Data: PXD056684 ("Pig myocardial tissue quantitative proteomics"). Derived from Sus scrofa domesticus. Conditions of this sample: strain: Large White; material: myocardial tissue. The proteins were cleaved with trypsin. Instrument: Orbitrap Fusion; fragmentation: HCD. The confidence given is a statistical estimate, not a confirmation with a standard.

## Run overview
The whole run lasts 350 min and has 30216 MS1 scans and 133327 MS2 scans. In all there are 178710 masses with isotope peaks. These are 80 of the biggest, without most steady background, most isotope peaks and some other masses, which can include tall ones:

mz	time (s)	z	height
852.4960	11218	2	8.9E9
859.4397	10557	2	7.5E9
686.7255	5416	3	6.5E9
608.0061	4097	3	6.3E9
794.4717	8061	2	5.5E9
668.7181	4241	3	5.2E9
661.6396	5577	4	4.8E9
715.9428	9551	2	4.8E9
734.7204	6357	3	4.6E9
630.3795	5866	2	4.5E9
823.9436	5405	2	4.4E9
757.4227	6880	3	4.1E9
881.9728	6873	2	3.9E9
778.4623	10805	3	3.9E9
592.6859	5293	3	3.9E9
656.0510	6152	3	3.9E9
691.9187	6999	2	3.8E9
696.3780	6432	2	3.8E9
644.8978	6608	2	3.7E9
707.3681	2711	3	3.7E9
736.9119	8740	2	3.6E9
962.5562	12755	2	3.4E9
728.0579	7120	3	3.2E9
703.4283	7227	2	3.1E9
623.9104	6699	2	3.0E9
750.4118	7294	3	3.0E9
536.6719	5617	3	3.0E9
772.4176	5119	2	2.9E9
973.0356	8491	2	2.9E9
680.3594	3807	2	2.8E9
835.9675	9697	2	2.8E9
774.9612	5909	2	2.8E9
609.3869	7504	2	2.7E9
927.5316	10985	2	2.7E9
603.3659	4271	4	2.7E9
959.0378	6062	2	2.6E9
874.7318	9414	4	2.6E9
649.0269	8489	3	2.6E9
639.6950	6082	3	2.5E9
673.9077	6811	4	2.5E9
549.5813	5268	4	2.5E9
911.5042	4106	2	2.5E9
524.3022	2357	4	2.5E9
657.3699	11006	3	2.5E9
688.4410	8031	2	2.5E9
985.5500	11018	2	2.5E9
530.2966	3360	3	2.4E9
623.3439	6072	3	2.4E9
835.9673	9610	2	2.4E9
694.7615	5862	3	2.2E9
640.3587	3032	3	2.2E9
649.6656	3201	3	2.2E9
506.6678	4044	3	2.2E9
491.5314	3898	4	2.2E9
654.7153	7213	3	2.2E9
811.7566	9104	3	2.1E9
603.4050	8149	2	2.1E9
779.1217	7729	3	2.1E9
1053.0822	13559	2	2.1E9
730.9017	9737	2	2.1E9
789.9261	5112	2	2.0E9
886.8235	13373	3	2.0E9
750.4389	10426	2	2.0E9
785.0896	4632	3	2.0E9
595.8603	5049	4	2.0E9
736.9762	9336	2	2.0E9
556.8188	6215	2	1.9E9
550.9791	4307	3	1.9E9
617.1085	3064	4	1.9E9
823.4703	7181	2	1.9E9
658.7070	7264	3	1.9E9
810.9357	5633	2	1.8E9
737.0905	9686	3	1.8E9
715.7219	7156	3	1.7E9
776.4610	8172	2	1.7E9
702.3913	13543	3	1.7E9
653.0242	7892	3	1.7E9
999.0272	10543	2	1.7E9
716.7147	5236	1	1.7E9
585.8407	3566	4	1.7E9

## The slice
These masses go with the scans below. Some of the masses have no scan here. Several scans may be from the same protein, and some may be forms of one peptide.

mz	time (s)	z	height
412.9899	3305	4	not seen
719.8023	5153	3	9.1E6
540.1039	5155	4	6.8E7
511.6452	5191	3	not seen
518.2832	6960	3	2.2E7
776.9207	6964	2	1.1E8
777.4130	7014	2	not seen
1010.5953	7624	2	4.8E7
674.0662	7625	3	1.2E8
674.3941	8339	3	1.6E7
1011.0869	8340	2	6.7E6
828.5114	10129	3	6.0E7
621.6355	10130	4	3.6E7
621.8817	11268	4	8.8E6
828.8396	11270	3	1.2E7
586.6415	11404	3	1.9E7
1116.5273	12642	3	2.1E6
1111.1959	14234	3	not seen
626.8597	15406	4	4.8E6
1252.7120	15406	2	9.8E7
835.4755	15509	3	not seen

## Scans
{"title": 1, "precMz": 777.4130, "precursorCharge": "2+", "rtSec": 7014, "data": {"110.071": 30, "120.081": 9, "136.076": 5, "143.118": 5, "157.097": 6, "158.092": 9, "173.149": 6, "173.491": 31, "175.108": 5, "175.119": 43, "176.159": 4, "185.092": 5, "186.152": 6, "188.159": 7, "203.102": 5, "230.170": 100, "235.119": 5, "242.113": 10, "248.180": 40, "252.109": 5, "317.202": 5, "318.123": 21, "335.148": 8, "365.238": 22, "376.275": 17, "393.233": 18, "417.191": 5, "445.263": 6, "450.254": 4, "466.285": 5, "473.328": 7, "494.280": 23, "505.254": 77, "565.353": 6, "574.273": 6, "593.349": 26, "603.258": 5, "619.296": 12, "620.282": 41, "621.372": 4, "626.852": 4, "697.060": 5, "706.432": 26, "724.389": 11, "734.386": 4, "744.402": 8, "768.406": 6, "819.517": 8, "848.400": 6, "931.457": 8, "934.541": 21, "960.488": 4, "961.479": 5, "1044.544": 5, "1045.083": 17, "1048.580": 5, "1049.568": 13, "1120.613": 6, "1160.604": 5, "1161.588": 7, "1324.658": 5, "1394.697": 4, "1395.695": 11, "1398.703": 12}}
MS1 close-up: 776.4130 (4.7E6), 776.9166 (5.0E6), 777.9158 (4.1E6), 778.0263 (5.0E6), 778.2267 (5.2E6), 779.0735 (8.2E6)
Ions assigned: 175.119 -> y1 +R | 335.148 -> y2 +C[+57.0215] | 505.254 -> y4 +AV | 620.282 -> y5 +N[+0.9840] | 848.400 -> y7 +LD | 961.479 -> y8 +I | 1161.588 -> y10 +TV | 393.233 -> b1 +[+229.1629]-Y | 494.280 -> b2 +T | 593.349 -> b3 +V | 706.432 -> b4 +I | 819.517 -> b5 +L | 934.541 -> b6 +D | 1049.568 -> b7 +N[+0.9840] | 1120.613 -> b8 +A | 158.092 -> y1-NH3 | 318.123 -> y2-NH3 | 417.191 -> y3-NH3 | 603.258 -> y5-NH3 | 365.238 -> a1 | 466.285 -> a2 | 565.353 -> a3 | 768.406 -> p-H2O(2+) | 136.076 -> imm(Y) | 230.170 -> cleaved tag
Rank 1: [+229.1629]-YTVILDN[+0.9840]AVC[+57.0215]R 99%

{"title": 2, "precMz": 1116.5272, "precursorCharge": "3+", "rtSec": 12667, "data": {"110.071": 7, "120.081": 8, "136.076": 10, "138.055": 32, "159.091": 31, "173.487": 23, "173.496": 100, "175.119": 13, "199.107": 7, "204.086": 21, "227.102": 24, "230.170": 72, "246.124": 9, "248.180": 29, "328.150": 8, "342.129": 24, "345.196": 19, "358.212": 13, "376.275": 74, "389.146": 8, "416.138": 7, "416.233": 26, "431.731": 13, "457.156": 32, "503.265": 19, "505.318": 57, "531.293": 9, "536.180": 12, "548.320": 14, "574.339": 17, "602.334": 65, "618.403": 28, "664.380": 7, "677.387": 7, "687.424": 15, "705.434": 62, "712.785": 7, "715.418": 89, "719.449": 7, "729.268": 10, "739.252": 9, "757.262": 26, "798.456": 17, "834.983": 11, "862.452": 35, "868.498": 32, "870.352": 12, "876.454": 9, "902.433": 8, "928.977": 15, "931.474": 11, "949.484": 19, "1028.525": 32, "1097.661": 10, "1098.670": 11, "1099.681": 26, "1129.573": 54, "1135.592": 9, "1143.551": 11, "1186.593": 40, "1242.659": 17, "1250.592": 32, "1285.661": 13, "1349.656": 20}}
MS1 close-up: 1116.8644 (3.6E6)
Ions assigned: 376.275 -> y1 +K[+229.1629] | 505.318 -> y2 +E | 618.403 -> y3 +I | 705.434 -> y4 +S | 868.498 -> y5 +Y | 1028.525 -> y6 +C[+57.0215] | 1129.573 -> y7 +T | 1242.659 -> y8 +I | 416.233 -> b2 +[+229.1629]-AD | 503.265 -> b3 +S | 602.334 -> b4 +V | 715.418 -> b5 +I | 862.452 -> b6 +M[+15.9949] | 949.484 -> b7 +S | 1250.592 -> b9 +WD | 1349.656 -> b10 +V | 687.424 -> y4-H2O | 798.456 -> b6-CH4SO | 931.474 -> b7-H2O | 1186.593 -> b9-CH4SO | 1285.661 -> b10-CH4SO | 574.339 -> a4 | 199.107 -> int. PE-CO | 227.102 -> int. PE | 342.129 -> int. PED | 389.146 -> int. SWD | 457.156 -> int. PEDD | 536.180 -> int. M[+15.9949]SWD | 136.076 -> imm(Y) | 159.091 -> imm(W) | 230.170 -> cleaved tag
Rank 1: [+229.1629]-ADSVIM[+15.9949]SWDVPEDDGGGEITC[+57.0215]YSIEK[+229.1629] 99%

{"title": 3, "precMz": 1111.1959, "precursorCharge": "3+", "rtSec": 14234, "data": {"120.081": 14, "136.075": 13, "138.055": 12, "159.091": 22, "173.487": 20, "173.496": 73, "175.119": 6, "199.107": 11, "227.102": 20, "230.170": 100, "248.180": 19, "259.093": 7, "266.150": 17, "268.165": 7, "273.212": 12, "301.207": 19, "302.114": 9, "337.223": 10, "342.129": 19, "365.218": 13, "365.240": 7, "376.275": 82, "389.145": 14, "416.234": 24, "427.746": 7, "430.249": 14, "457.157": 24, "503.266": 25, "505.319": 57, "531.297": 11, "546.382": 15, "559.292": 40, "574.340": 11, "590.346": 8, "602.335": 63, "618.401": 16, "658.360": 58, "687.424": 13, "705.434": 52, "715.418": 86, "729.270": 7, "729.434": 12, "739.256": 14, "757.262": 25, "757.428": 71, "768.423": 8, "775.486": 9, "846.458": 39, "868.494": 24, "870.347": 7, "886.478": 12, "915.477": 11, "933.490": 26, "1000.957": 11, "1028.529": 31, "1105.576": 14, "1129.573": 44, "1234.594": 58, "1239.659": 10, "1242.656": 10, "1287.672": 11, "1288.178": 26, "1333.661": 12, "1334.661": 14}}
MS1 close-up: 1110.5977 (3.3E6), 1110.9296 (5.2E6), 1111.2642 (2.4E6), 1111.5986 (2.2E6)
Against scan 2, the neutral mass is about 15.99 Da lighter. The peaks in common include scan 2's y1, y2, y3, y4, y5, y6, y7 and y8. Moved by the same mass: that scan's b6 to 846.458, b7 to 933.490, b9 to 1234.594, b10 to 1333.661.
Ions assigned: 376.275 -> y1 +K[+229.1629] | 505.319 -> y2 +E | 618.401 -> y3 +I | 705.434 -> y4 +S | 868.494 -> y5 +Y | 1028.529 -> y6 +C[+57.0215] | 1129.573 -> y7 +T | 1242.656 -> y8 +I | 301.207 -> b1 +[+229.1629]-A | 416.234 -> b2 +D | 503.266 -> b3 +S | 602.335 -> b4 +V | 715.418 -> b5 +I | 846.458 -> b6 +M | 933.490 -> b7 +S | 1234.594 -> b9 +WD | 1333.661 -> b10 +V | 687.424 -> y4-H2O | 915.477 -> b7-H2O | 273.212 -> a1 | 574.340 -> a4 | 199.107 -> int. PE-CO | 227.102 -> int. PE | 302.114 -> int. WD | 342.129 -> int. PED | 389.145 -> int. SWD | 457.157 -> int. PEDD | 136.075 -> imm(Y) | 159.091 -> imm(W) | 230.170 -> cleaved tag | 1334.661 -> b10+i
Rank 1: [+229.1629]-ADSVIMSWDVPEDDGGGEITC[+57.0215]YSIEK[+229.1629] 99%

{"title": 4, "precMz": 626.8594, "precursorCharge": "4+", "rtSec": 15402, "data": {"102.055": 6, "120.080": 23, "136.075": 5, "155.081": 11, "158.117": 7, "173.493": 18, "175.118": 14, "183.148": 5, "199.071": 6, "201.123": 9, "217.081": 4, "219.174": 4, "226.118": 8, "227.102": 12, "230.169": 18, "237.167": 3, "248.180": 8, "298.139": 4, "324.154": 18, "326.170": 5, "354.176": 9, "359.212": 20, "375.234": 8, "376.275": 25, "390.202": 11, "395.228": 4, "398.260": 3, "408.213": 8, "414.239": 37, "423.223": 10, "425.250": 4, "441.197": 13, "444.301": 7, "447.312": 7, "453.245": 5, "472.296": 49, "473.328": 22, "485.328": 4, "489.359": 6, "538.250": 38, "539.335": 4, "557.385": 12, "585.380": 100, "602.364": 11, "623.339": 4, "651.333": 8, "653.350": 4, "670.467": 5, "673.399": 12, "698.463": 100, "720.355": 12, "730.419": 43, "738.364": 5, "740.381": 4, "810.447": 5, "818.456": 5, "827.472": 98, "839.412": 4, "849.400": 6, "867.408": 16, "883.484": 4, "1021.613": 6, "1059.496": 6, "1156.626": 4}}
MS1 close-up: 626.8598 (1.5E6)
Ions assigned: 175.118 -> y1 +R | 375.234 -> y3 +TV | 602.364 -> y5 +QV | 673.399 -> y6 +A | 730.419 -> y7 +G | 827.472 -> y8 +P | 414.239 -> y8(2+) | 1156.626 -> y11 +SEI | 359.212 -> b1 +[+229.1629]-E | 472.296 -> b2 +L | 585.380 -> b3 +I | 698.463 -> b4 +I | 1021.613 -> b7 +PPE | 810.447 -> y8-NH3 | 444.301 -> a2 | 557.385 -> a3 | 670.467 -> a4 | 155.081 -> int. PG | 199.071 -> int. SE-H2O | 201.123 -> int. LS | 217.081 -> int. SE | 226.118 -> int. PGA | 227.102 -> int. PE | 324.154 -> int. PPE | 326.170 -> int. PEV | 354.176 -> int. PGAQ | 423.223 -> int. PPEV | 441.197 -> int. PEVD | 453.245 -> int. PGAQV | 538.250 -> int. PPEVD | 651.333 -> int. PPEVDL | 102.055 -> imm(E) | 230.169 -> cleaved tag
Rank 1: [+229.1629]-ELIIPPEVDLSEIPGAQVTVR 99%

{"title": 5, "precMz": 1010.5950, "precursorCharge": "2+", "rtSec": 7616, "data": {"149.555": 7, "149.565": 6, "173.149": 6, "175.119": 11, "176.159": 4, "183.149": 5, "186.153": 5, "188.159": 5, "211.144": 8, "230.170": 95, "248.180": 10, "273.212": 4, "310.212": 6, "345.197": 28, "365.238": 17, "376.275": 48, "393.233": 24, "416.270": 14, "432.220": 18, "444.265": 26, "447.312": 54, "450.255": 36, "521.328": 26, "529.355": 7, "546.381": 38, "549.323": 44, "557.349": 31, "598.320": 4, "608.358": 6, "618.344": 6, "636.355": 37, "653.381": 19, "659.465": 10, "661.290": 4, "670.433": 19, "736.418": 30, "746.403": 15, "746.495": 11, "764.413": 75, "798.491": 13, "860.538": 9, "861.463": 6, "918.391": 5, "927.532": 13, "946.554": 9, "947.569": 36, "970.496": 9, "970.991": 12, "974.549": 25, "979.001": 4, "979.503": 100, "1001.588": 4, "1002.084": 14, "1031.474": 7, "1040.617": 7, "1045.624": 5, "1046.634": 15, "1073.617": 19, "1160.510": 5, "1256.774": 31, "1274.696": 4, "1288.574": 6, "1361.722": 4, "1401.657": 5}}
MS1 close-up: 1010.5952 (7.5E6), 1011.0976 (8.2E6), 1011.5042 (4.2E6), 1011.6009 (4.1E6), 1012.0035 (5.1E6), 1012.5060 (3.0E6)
Ions assigned: 376.275 -> y1 +K[+229.1629] | 447.312 -> y2 +A | 546.381 -> y3 +V | 659.465 -> y4 +I | 746.495 -> y5 +S | 860.538 -> y6 +N | 947.569 -> y7 +S | 1046.634 -> y8 +V | 1256.774 -> y10 +PL | 393.233 -> b1 +[+229.1629]-Y | 450.255 -> b2 +G | 549.323 -> b3 +V | 636.355 -> b4 +S | 764.413 -> b5 +Q | 861.463 -> b6 +P | 974.549 -> b7 +L | 1073.617 -> b8 +V | 1274.696 -> b10 +SN | 1361.722 -> b11 +S | 529.355 -> y3-NH3 | 618.344 -> b4-H2O | 746.403 -> b5-H2O | 365.238 -> a1 | 521.328 -> a3 | 608.358 -> a4 | 736.418 -> a5 | 946.554 -> a7 | 1045.624 -> a8 | 1001.588 -> p-H2O(2+) | 1002.084 -> p-NH3(2+) | 183.149 -> int. PL-CO | 211.144 -> int. PL | 310.212 -> int. PLV | 598.320 -> int. PLVSNS | 230.170 -> cleaved tag
Rank 1: [+229.1629]-YGVSQPLVSNSIVAK[+229.1629] 99%
Probable co-eluting peptide: [+229.1629]-DVILQELQENDSSM[+15.9949]R (2+), giving 175.119 -> y1 | 444.265 -> b2 | 557.349 -> b3 | 670.433 -> b4 | 798.491 -> b5 | 927.532 -> b6 | 1040.617 -> b7

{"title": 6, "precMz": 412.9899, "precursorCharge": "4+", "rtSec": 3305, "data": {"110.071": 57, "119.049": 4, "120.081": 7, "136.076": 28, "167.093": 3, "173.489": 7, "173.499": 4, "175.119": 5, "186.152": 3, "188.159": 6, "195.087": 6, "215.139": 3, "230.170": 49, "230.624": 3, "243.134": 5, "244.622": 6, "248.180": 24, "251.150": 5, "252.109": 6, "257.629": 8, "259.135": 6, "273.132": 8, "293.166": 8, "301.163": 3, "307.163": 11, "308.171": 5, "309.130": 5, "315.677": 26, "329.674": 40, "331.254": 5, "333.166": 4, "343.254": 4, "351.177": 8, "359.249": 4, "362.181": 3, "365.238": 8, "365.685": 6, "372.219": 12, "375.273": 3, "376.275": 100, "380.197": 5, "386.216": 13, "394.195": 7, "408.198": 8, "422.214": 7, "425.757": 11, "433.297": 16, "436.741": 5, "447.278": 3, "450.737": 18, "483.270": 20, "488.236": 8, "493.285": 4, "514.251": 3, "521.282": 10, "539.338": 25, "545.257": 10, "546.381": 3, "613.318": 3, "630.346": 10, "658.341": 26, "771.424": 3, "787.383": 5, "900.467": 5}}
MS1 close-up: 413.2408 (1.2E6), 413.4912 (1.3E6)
Ions assigned: 376.275 -> y1 +K[+229.1629] | 539.338 -> y2 +Y | 308.171 -> b3 +IGH | 422.214 -> b4 +N | 521.282 -> b5 +V | 658.341 -> b6 +H | 329.674 -> b6(2+) | 771.424 -> b7 +L | 386.216 -> b7(2+) | 900.467 -> b8 +E | 450.737 -> b8(2+) | 359.249 -> y1-NH3 | 493.285 -> a5 | 630.346 -> a6 | 167.093 -> int. GH-CO | 195.087 -> int. GH | 215.139 -> int. LE-CO | 243.134 -> int. LE | 251.150 -> int. HL | 252.109 -> int. HN | 309.130 -> int. GHN | 351.177 -> int. HNV | 408.198 -> int. GHNV | 488.236 -> int. HNVH | 110.071 -> imm(H) | 136.076 -> imm(Y) | 230.170 -> cleaved tag
Rank 1: IGHNVHLELPYK[+229.1629] 99%

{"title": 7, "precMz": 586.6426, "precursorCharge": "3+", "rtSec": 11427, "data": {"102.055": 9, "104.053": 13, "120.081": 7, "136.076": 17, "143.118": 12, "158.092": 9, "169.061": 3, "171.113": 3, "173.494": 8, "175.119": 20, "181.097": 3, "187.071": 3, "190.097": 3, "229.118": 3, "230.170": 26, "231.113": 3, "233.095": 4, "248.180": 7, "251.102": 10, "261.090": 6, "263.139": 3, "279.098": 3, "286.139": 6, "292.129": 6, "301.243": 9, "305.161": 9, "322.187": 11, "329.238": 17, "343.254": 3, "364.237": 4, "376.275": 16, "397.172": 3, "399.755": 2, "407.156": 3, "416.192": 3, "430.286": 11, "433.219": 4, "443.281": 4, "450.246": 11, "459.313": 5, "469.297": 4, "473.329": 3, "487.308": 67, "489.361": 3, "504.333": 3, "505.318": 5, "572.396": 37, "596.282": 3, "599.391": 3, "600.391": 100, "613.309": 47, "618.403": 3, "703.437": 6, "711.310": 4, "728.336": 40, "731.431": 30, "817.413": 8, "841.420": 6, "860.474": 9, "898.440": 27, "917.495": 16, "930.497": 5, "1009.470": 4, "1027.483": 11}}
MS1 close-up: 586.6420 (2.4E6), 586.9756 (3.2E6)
Ions assigned: 175.119 -> y1 +R | 322.187 -> y2 +F | 450.246 -> y3 +Q | 613.309 -> y4 +Y | 728.336 -> y5 +D | 841.420 -> y6 +L | 898.440 -> y7 +G | 1027.483 -> y8 +E | 329.238 -> b1 +[+229.1629]-V | 430.286 -> b2 +T | 487.308 -> b3 +G | 600.391 -> b4 +L | 731.431 -> b5 +M | 860.474 -> b6 +E | 917.495 -> b7 +G | 158.092 -> y1-NH3 | 305.161 -> y2-NH3 | 433.219 -> y3-NH3 | 596.282 -> y4-NH3 | 711.310 -> y5-NH3 | 1009.470 -> y8-H2O | 469.297 -> b3-H2O | 301.243 -> a1 | 459.313 -> a3 | 572.396 -> a4 | 703.437 -> a5 | 143.118 -> int. GL-CO | 169.061 -> int. EG-H2O | 171.113 -> int. GL | 187.071 -> int. EG | 229.118 -> int. LD | 233.095 -> int. ME-CO | 251.102 -> int. DY-CO | 261.090 -> int. ME | 279.098 -> int. DY | 286.139 -> int. GLD | 292.129 -> int. YQ | 407.156 -> int. DYQ | 102.055 -> imm(E) | 104.053 -> imm(M) | 120.081 -> imm(F) | 136.076 -> imm(Y) | 230.170 -> cleaved tag
Rank 1: [+229.1629]-VTGLMEGLDYQFR 99%

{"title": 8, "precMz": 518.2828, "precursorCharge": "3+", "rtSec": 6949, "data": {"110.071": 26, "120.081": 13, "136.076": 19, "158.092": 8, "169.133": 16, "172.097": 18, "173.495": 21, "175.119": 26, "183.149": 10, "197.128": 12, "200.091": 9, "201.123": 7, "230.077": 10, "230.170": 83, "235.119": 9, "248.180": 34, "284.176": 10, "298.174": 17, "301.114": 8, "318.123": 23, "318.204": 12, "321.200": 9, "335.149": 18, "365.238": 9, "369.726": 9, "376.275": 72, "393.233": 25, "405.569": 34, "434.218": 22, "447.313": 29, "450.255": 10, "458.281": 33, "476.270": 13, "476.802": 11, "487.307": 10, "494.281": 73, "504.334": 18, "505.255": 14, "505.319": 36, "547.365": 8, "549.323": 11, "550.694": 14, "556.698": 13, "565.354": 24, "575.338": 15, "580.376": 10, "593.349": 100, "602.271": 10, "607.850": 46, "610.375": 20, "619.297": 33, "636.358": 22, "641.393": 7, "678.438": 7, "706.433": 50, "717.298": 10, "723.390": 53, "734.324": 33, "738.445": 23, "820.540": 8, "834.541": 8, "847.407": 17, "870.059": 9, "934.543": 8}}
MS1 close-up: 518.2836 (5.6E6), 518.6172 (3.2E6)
Compared with scan 1, this peptide measures about 0.98 Da lighter. The peaks in common include scan 1's b1, b2, b3, b4, b6, y1, y2 and y4. Shifted by that mass: that scan's y5 to 619.297, y7 to 847.407.
Ions assigned: 175.119 -> y1 +R | 335.149 -> y2 +C[+57.0215] | 434.218 -> y3 +V | 505.255 -> y4 +A | 619.297 -> y5 +N | 734.324 -> y6 +D | 847.407 -> y7 +L | 393.233 -> b1 +[+229.1629]-Y | 494.281 -> b2 +T | 593.349 -> b3 +V | 706.433 -> b4 +I | 934.543 -> b6 +LD | 158.092 -> y1-NH3 | 318.123 -> y2-NH3 | 602.271 -> y5-NH3 | 717.298 -> y6-NH3 | 476.270 -> b2-H2O | 575.338 -> b3-H2O | 365.238 -> a1 | 565.354 -> a3 | 678.438 -> a4 | 301.114 -> int. DNA | 136.076 -> imm(Y) | 230.170 -> cleaved tag
Rank 1: [+229.1629]-YTVILDNAVC[+57.0215]R 99%

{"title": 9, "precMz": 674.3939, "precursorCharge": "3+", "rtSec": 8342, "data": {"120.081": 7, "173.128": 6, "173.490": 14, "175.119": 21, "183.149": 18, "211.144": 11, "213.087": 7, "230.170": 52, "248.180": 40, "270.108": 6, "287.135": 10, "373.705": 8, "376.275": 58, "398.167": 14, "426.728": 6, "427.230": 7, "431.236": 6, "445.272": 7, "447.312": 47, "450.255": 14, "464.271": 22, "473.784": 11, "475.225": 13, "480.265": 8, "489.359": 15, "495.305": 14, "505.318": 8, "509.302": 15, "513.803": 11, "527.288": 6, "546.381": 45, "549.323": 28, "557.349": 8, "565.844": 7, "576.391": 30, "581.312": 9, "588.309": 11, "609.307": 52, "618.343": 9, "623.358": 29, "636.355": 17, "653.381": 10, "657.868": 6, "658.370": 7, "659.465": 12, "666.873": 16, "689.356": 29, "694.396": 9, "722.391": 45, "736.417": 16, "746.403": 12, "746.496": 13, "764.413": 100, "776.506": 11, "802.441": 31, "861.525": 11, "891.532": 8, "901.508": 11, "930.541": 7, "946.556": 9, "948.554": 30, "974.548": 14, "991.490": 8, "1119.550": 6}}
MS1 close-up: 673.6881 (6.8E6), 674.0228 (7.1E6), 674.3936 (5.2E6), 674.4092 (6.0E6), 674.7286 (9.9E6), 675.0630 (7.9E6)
Relative to scan 5, this peptide measures about 0.98 Da heavier. Recurring here: scan 5's b4, b5, b7, y1, y2, y3, y4 and y5. Moved by the same mass: that scan's y6 to 861.525, y7 to 948.554.
Ions assigned: 376.275 -> y1 +K[+229.1629] | 447.312 -> y2 +A | 546.381 -> y3 +V | 659.465 -> y4 +I | 746.496 -> y5 +S | 861.525 -> y6 +N[+0.9840] | 948.554 -> y7 +S | 450.255 -> b2 +[+229.1629]-YG | 549.323 -> b3 +V | 636.355 -> b4 +S | 764.413 -> b5 +Q | 974.548 -> b7 +PL | 930.541 -> y7-H2O | 618.343 -> b4-H2O | 746.403 -> b5-H2O | 736.417 -> a5 | 946.556 -> a7 | 230.170 -> cleaved tag
Rank 1: [+229.1629]-YGVSQPLVSN[+0.9840]SIVAK[+229.1629] 99%

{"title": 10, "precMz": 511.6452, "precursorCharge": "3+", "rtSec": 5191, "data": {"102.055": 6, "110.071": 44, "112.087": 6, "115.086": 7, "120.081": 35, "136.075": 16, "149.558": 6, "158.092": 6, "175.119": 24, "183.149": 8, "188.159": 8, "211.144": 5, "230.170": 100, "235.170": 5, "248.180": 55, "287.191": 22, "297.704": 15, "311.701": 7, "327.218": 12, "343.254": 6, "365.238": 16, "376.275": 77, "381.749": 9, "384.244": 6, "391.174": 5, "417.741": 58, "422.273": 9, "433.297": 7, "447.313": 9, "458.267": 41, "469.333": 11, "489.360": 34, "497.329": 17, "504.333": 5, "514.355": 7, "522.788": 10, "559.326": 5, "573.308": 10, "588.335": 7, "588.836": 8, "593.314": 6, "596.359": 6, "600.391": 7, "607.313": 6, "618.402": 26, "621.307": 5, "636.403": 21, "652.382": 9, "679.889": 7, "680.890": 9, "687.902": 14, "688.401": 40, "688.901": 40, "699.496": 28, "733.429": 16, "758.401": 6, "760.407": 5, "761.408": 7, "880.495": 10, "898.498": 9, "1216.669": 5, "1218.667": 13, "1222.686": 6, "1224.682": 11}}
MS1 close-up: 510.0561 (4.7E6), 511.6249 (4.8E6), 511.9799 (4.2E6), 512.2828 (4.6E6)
Ions assigned: 376.275 -> y1 +K[+229.1629] | 489.360 -> y2 +I | 618.402 -> y3 +E | 733.429 -> y4 +D | 880.495 -> y5 +F | 287.191 -> b1 +[+229.1629]-G | 384.244 -> b2 +P | 497.329 -> b3 +I | 327.218 -> b4(2+) +R | 458.267 -> b6(2+) +FD | 522.788 -> b7(2+) +E | 600.391 -> y3-H2O | 636.403 -> b4-NH3 | 898.498 -> b6-NH3 | 469.333 -> a3 | 102.055 -> imm(E) | 112.087 -> imm(R-NH3) | 120.081 -> imm(F) | 230.170 -> cleaved tag
Rank 1: [+229.1629]-GPIRFDEIK[+229.1629] 99%

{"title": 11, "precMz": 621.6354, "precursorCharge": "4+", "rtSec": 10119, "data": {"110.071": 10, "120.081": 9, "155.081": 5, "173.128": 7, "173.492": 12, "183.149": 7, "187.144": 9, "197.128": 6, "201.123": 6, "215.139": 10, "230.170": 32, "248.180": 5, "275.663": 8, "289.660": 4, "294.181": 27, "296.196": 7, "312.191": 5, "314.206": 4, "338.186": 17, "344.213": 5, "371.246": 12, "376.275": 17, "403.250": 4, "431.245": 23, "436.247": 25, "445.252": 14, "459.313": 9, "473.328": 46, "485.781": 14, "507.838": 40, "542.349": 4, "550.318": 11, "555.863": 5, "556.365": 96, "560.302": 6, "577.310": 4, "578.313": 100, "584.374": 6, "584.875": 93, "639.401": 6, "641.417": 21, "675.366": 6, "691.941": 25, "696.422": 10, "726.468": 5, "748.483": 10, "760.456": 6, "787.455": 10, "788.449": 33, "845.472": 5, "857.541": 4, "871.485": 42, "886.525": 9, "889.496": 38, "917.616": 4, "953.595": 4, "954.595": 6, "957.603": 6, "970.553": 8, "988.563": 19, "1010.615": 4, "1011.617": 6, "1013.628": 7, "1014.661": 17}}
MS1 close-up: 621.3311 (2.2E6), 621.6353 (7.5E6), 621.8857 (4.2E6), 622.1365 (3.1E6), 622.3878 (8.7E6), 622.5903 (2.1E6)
Ions assigned: 376.275 -> y1 +K[+229.1629] | 473.328 -> y2 +P | 917.616 -> y4 +SK[+229.1629] | 459.313 -> y4(2+) | 1014.661 -> y5 +P | 507.838 -> y5(2+) | 556.365 -> y6(2+) +P | 371.246 -> y6(3+) | 584.875 -> y7(2+) +G | 641.417 -> y8(2+) +L | 691.941 -> y9(2+) +T | 748.483 -> y10(2+) +I | 344.213 -> b1 +[+229.1629]-N | 431.245 -> b2 +S | 578.313 -> b3 +F | 675.366 -> b4 +P | 788.449 -> b5 +I | 889.496 -> b6 +T | 988.563 -> b7 +V | 560.302 -> b3-H2O | 871.485 -> b6-H2O | 970.553 -> b7-H2O | 403.250 -> a2 | 550.318 -> a3 | 760.456 -> a5 | 155.081 -> int. GP | 173.128 -> int. TV-CO | 187.144 -> int. IT-CO | 197.128 -> int. IT-H2O | 201.123 -> int. TV | 215.139 -> int. IT | 294.181 -> int. PIT-H2O | 296.196 -> int. ITV-H2O | 312.191 -> int. PIT | 314.206 -> int. ITV | 542.349 -> int. PSK[+229.1629] | 639.401 -> int. PPSK[+229.1629] | 120.081 -> imm(F) | 230.170 -> cleaved tag
Rank 1: [+229.1629]-NSFPITVITLGPPSK[+229.1629]PK[+229.1629] 99%

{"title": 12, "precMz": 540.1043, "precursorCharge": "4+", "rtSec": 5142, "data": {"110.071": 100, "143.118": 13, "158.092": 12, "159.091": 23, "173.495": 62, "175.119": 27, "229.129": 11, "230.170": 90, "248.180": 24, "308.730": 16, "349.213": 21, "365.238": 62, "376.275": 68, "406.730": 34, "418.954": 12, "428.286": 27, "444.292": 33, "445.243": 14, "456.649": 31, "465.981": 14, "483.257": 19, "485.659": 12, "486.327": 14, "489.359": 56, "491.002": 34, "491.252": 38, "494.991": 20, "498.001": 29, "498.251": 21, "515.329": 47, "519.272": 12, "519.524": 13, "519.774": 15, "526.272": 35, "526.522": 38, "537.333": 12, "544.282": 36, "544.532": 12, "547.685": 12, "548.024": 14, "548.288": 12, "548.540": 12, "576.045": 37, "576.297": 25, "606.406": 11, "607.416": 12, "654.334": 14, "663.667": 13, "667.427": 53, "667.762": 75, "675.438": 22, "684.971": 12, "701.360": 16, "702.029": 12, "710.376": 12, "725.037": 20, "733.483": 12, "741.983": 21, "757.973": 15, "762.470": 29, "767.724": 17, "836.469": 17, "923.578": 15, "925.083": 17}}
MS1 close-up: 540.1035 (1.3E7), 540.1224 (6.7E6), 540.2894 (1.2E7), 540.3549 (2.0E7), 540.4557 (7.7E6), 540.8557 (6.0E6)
Ions assigned: 376.275 -> y1 +K[+229.1629] | 489.359 -> y2 +L | 675.438 -> y3 +W | 762.470 -> y4 +S | 428.286 -> b6(3+) | 465.981 -> b7(3+) +I | 741.983 -> b8(2+) +S | 494.991 -> b8(3+) | 159.091 -> imm(W) | 230.170 -> cleaved tag
Rank 1: [+229.1629]-GK[+229.1629]PK[+229.1629]PSISWLK[+229.1629] 99%

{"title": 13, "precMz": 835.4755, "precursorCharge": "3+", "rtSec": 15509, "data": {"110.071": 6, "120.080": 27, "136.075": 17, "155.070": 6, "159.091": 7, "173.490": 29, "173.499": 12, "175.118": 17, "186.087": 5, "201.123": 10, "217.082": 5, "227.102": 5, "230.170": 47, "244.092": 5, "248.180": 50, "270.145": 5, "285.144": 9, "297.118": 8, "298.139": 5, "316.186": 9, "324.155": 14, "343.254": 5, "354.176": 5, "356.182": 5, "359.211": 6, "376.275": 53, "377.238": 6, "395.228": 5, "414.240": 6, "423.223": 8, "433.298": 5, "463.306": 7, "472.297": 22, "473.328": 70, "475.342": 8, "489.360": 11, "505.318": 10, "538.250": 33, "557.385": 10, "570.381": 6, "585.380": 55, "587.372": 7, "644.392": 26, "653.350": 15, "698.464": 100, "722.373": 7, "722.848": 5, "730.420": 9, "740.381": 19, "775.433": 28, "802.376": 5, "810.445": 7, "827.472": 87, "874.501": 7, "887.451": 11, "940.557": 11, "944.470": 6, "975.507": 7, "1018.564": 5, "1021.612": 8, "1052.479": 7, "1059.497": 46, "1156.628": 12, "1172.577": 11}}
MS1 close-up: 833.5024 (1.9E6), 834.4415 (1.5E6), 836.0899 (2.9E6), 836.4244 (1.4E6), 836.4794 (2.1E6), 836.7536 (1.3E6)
The same neutral mass as scan 4, in a different charge state, but 2 min later. Recurring here: that scan's b3, b4, b7, y1, y7, y8, y8(2+) and y11.
Ions assigned: 175.118 -> y1 +R | 730.420 -> y7 | 827.472 -> y8 +P | 414.240 -> y8(2+) | 940.557 -> y9 +I | 1156.628 -> y11 +SE | 359.211 -> b1 +[+229.1629]-E | 472.297 -> b2 +L | 585.380 -> b3 +I | 698.464 -> b4 +I | 1021.612 -> b7 +PPE | 810.445 -> y8-NH3 | 557.385 -> a3 | 324.155 -> int. PPE | 354.176 -> int. PGAQ | 423.223 -> int. PPEV | 538.250 -> int. PPEVD | 230.170 -> cleaved tag
Rank 1: [+229.1629]-ELIIPPEVDLSEIPGAQVTVR 99%

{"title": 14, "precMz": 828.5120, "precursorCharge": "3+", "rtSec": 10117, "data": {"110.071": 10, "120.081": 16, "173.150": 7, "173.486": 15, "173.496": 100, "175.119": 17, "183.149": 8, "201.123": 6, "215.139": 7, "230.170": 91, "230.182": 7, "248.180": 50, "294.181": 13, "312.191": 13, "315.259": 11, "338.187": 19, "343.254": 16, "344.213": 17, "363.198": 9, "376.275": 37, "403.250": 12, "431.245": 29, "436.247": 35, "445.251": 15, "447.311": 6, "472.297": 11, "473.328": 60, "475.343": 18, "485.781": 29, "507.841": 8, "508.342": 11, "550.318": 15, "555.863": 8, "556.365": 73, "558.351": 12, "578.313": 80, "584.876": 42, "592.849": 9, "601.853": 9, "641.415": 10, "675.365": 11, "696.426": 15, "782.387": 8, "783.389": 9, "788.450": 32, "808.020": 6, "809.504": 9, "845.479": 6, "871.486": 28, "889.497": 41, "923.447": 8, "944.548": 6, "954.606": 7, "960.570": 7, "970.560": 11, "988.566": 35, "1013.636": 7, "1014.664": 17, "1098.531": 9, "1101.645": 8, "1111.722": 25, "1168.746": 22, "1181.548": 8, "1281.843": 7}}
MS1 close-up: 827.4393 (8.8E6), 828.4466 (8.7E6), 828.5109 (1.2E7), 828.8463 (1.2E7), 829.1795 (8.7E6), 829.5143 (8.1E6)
Same neutral mass as scan 11, in a different charge state and at about the same time. Shared peaks include that scan's b7, y1, y2, y5, y5(2+), y6(2+), y7(2+) and y8(2+).
Ions assigned: 376.275 -> y1 +K[+229.1629] | 473.328 -> y2 +P | 1014.664 -> y5 +PSK[+229.1629] | 507.841 -> y5(2+) | 1111.722 -> y6 +P | 556.365 -> y6(2+) | 1168.746 -> y7 +G | 584.876 -> y7(2+) | 641.415 -> y8(2+) +L | 344.213 -> b1 +[+229.1629]-N | 431.245 -> b2 +S | 578.313 -> b3 +F | 675.365 -> b4 +P | 788.450 -> b5 +I | 889.497 -> b6 +T | 988.566 -> b7 +V | 1101.645 -> b8 +I | 871.486 -> b6-H2O | 970.560 -> b7-H2O | 403.250 -> a2 | 550.318 -> a3 | 960.570 -> a7 | 201.123 -> int. TV | 215.139 -> int. IT | 294.181 -> int. PIT-H2O | 312.191 -> int. PIT | 120.081 -> imm(F) | 230.170 -> cleaved tag
Rank 1: [+229.1629]-NSFPITVITLGPPSK[+229.1629]PK[+229.1629] 99%

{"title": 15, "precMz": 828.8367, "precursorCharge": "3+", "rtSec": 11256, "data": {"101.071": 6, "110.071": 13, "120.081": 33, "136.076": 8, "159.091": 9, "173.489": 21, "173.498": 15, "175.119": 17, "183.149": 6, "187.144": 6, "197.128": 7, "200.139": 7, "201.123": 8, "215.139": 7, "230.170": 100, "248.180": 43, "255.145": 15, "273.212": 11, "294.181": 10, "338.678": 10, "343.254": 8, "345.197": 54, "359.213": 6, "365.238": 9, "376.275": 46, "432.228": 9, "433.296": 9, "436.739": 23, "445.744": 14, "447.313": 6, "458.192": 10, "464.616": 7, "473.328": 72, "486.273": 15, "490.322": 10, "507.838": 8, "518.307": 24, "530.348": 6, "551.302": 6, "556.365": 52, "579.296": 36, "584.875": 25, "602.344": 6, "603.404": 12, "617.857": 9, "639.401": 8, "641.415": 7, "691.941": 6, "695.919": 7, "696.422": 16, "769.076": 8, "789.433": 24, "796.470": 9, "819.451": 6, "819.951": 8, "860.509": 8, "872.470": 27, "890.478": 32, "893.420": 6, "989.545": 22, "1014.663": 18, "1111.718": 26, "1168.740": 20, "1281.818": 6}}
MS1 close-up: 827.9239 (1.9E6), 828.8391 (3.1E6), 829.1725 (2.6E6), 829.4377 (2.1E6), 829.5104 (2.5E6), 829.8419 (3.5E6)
Relative to scan 14, the neutral mass is about 0.97 Da heavier. Recurring here: that scan's y2, y5, y5(2+), y6, y6(2+), y7, y7(2+) and y8(2+). Shifted by that mass: that scan's b1 to 345.197, b2 to 432.228, b3 to 579.296, b5 to 789.433, b6 to 890.478.
Ions assigned: 376.275 -> y1 +K[+229.1629] | 473.328 -> y2 +P | 1014.663 -> y5 +PSK[+229.1629] | 507.838 -> y5(2+) | 1111.718 -> y6 +P | 556.365 -> y6(2+) | 1168.740 -> y7 +G | 584.875 -> y7(2+) | 1281.818 -> y8 +L | 641.415 -> y8(2+) | 691.941 -> y9(2+) +T | 345.197 -> b1 +[+229.1629]-N[+0.9840] | 432.228 -> b2 +S | 579.296 -> b3 +F | 789.433 -> b5 +PI | 890.478 -> b6 +T | 989.545 -> b7 +V | 872.470 -> b6-H2O | 551.302 -> a3 | 187.144 -> int. IT-CO | 197.128 -> int. IT-H2O | 201.123 -> int. TV | 215.139 -> int. IT | 639.401 -> int. PPSK[+229.1629] | 120.081 -> imm(F) | 230.170 -> cleaved tag
Rank 1: [+229.1629]-N[+0.9840]SFPITVITLGPPSK[+229.1629]PK[+229.1629] 99%

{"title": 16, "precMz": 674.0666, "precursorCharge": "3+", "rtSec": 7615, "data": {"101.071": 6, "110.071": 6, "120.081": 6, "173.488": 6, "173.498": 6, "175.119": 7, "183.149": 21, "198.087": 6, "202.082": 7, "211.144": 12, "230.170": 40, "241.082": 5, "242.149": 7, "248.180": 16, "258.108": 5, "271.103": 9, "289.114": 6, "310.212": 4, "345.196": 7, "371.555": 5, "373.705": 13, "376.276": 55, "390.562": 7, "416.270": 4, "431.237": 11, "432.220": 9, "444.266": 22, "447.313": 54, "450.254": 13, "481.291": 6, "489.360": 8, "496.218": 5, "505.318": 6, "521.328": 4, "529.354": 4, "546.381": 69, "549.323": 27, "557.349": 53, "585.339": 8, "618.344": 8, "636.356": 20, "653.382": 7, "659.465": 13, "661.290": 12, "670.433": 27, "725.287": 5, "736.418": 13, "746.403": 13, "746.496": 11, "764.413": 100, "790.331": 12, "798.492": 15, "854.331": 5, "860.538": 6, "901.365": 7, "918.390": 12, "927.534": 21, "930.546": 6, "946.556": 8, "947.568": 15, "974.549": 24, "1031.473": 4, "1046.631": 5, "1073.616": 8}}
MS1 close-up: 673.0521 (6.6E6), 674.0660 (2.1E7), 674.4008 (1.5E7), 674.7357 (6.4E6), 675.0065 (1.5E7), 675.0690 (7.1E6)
Same neutral mass as scan 5, at another charge and at about the same time. The peaks in common include scan 5's y1, y2, y3, y4, y5, y6, y7 and y8.
Ions assigned: 376.276 -> y1 +K[+229.1629] | 447.313 -> y2 +A | 546.381 -> y3 +V | 659.465 -> y4 +I | 746.496 -> y5 +S | 860.538 -> y6 +N | 947.568 -> y7 +S | 1046.631 -> y8 +V | 450.254 -> b2 +[+229.1629]-YG | 549.323 -> b3 +V | 636.356 -> b4 +S | 764.413 -> b5 +Q | 974.549 -> b7 +PL | 1073.616 -> b8 +V | 529.354 -> y3-NH3 | 930.546 -> y7-NH3 | 618.344 -> b4-H2O | 746.403 -> b5-H2O | 521.328 -> a3 | 736.418 -> a5 | 946.556 -> a7 | 183.149 -> int. PL-CO | 202.082 -> int. SN | 211.144 -> int. PL | 271.103 -> int. SNS-H2O | 289.114 -> int. SNS | 310.212 -> int. PLV | 101.071 -> imm(Q) | 230.170 -> cleaved tag
Rank 1: [+229.1629]-YGVSQPLVSNSIVAK[+229.1629] 99%

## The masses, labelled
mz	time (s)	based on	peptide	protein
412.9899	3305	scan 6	IGHNVHLELPYK[+229.1629]	Titin (A0A8D1CN76)
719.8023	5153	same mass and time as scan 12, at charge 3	[+229.1629]-GK[+229.1629]PK[+229.1629]PSISWLK[+229.1629]	Titin (A0A8D1CN76)
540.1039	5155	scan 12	[+229.1629]-GK[+229.1629]PK[+229.1629]PSISWLK[+229.1629]	Titin (A0A8D1CN76)
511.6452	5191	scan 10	[+229.1629]-GPIRFDEIK[+229.1629]	Titin (A0A8D1CN76)
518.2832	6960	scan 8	[+229.1629]-YTVILDNAVC[+57.0215]R	Titin (A0A8D1CN76)
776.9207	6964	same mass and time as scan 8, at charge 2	[+229.1629]-YTVILDNAVC[+57.0215]R	Titin (A0A8D1CN76)
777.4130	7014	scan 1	[+229.1629]-YTVILDN[+0.9840]AVC[+57.0215]R	Titin (A0A8D1CN76)
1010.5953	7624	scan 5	[+229.1629]-YGVSQPLVSNSIVAK[+229.1629]	Titin (A0A8D1CN76)
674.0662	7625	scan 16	[+229.1629]-YGVSQPLVSNSIVAK[+229.1629]	Titin (A0A8D1CN76)
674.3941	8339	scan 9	[+229.1629]-YGVSQPLVSN[+0.9840]SIVAK[+229.1629]	Titin (A0A8D1CN76)
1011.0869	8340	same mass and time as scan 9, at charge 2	[+229.1629]-YGVSQPLVSN[+0.9840]SIVAK[+229.1629]	Titin (A0A8D1CN76)
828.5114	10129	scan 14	[+229.1629]-NSFPITVITLGPPSK[+229.1629]PK[+229.1629]	Titin (A0A8D1CN76)
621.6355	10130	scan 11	[+229.1629]-NSFPITVITLGPPSK[+229.1629]PK[+229.1629]	Titin (A0A8D1CN76)
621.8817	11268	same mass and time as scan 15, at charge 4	[+229.1629]-N[+0.9840]SFPITVITLGPPSK[+229.1629]PK[+229.1629]	Titin (A0A8D1CN76)
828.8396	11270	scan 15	[+229.1629]-N[+0.9840]SFPITVITLGPPSK[+229.1629]PK[+229.1629]	Titin (A0A8D1CN76)
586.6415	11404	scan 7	[+229.1629]-VTGLMEGLDYQFR	Titin (A0A8D1CN76)
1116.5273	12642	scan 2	[+229.1629]-ADSVIM[+15.9949]SWDVPEDDGGGEITC[+57.0215]YSIEK[+229.1629]	Titin (A0A8D1CN76)
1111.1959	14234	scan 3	[+229.1629]-ADSVIMSWDVPEDDGGGEITC[+57.0215]YSIEK[+229.1629]	Titin (A0A8D1CN76)
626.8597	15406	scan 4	[+229.1629]-ELIIPPEVDLSEIPGAQVTVR	Titin (A0A8D1CN76)
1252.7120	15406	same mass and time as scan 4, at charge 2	[+229.1629]-ELIIPPEVDLSEIPGAQVTVR	Titin (A0A8D1CN76)
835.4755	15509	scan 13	[+229.1629]-ELIIPPEVDLSEIPGAQVTVR	Titin (A0A8D1CN76)

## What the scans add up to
- Scans 1, 2, 3, 4, 5, 6, 7, 8, 9, 10, 11, 12, 13, 14, 15 and 16: 9 peptides of Titin (A0A8D1CN76). These scans cover residues 21153-21196, 21231-21293, 21334-21348 and 21415-21427 of its 27023 residues.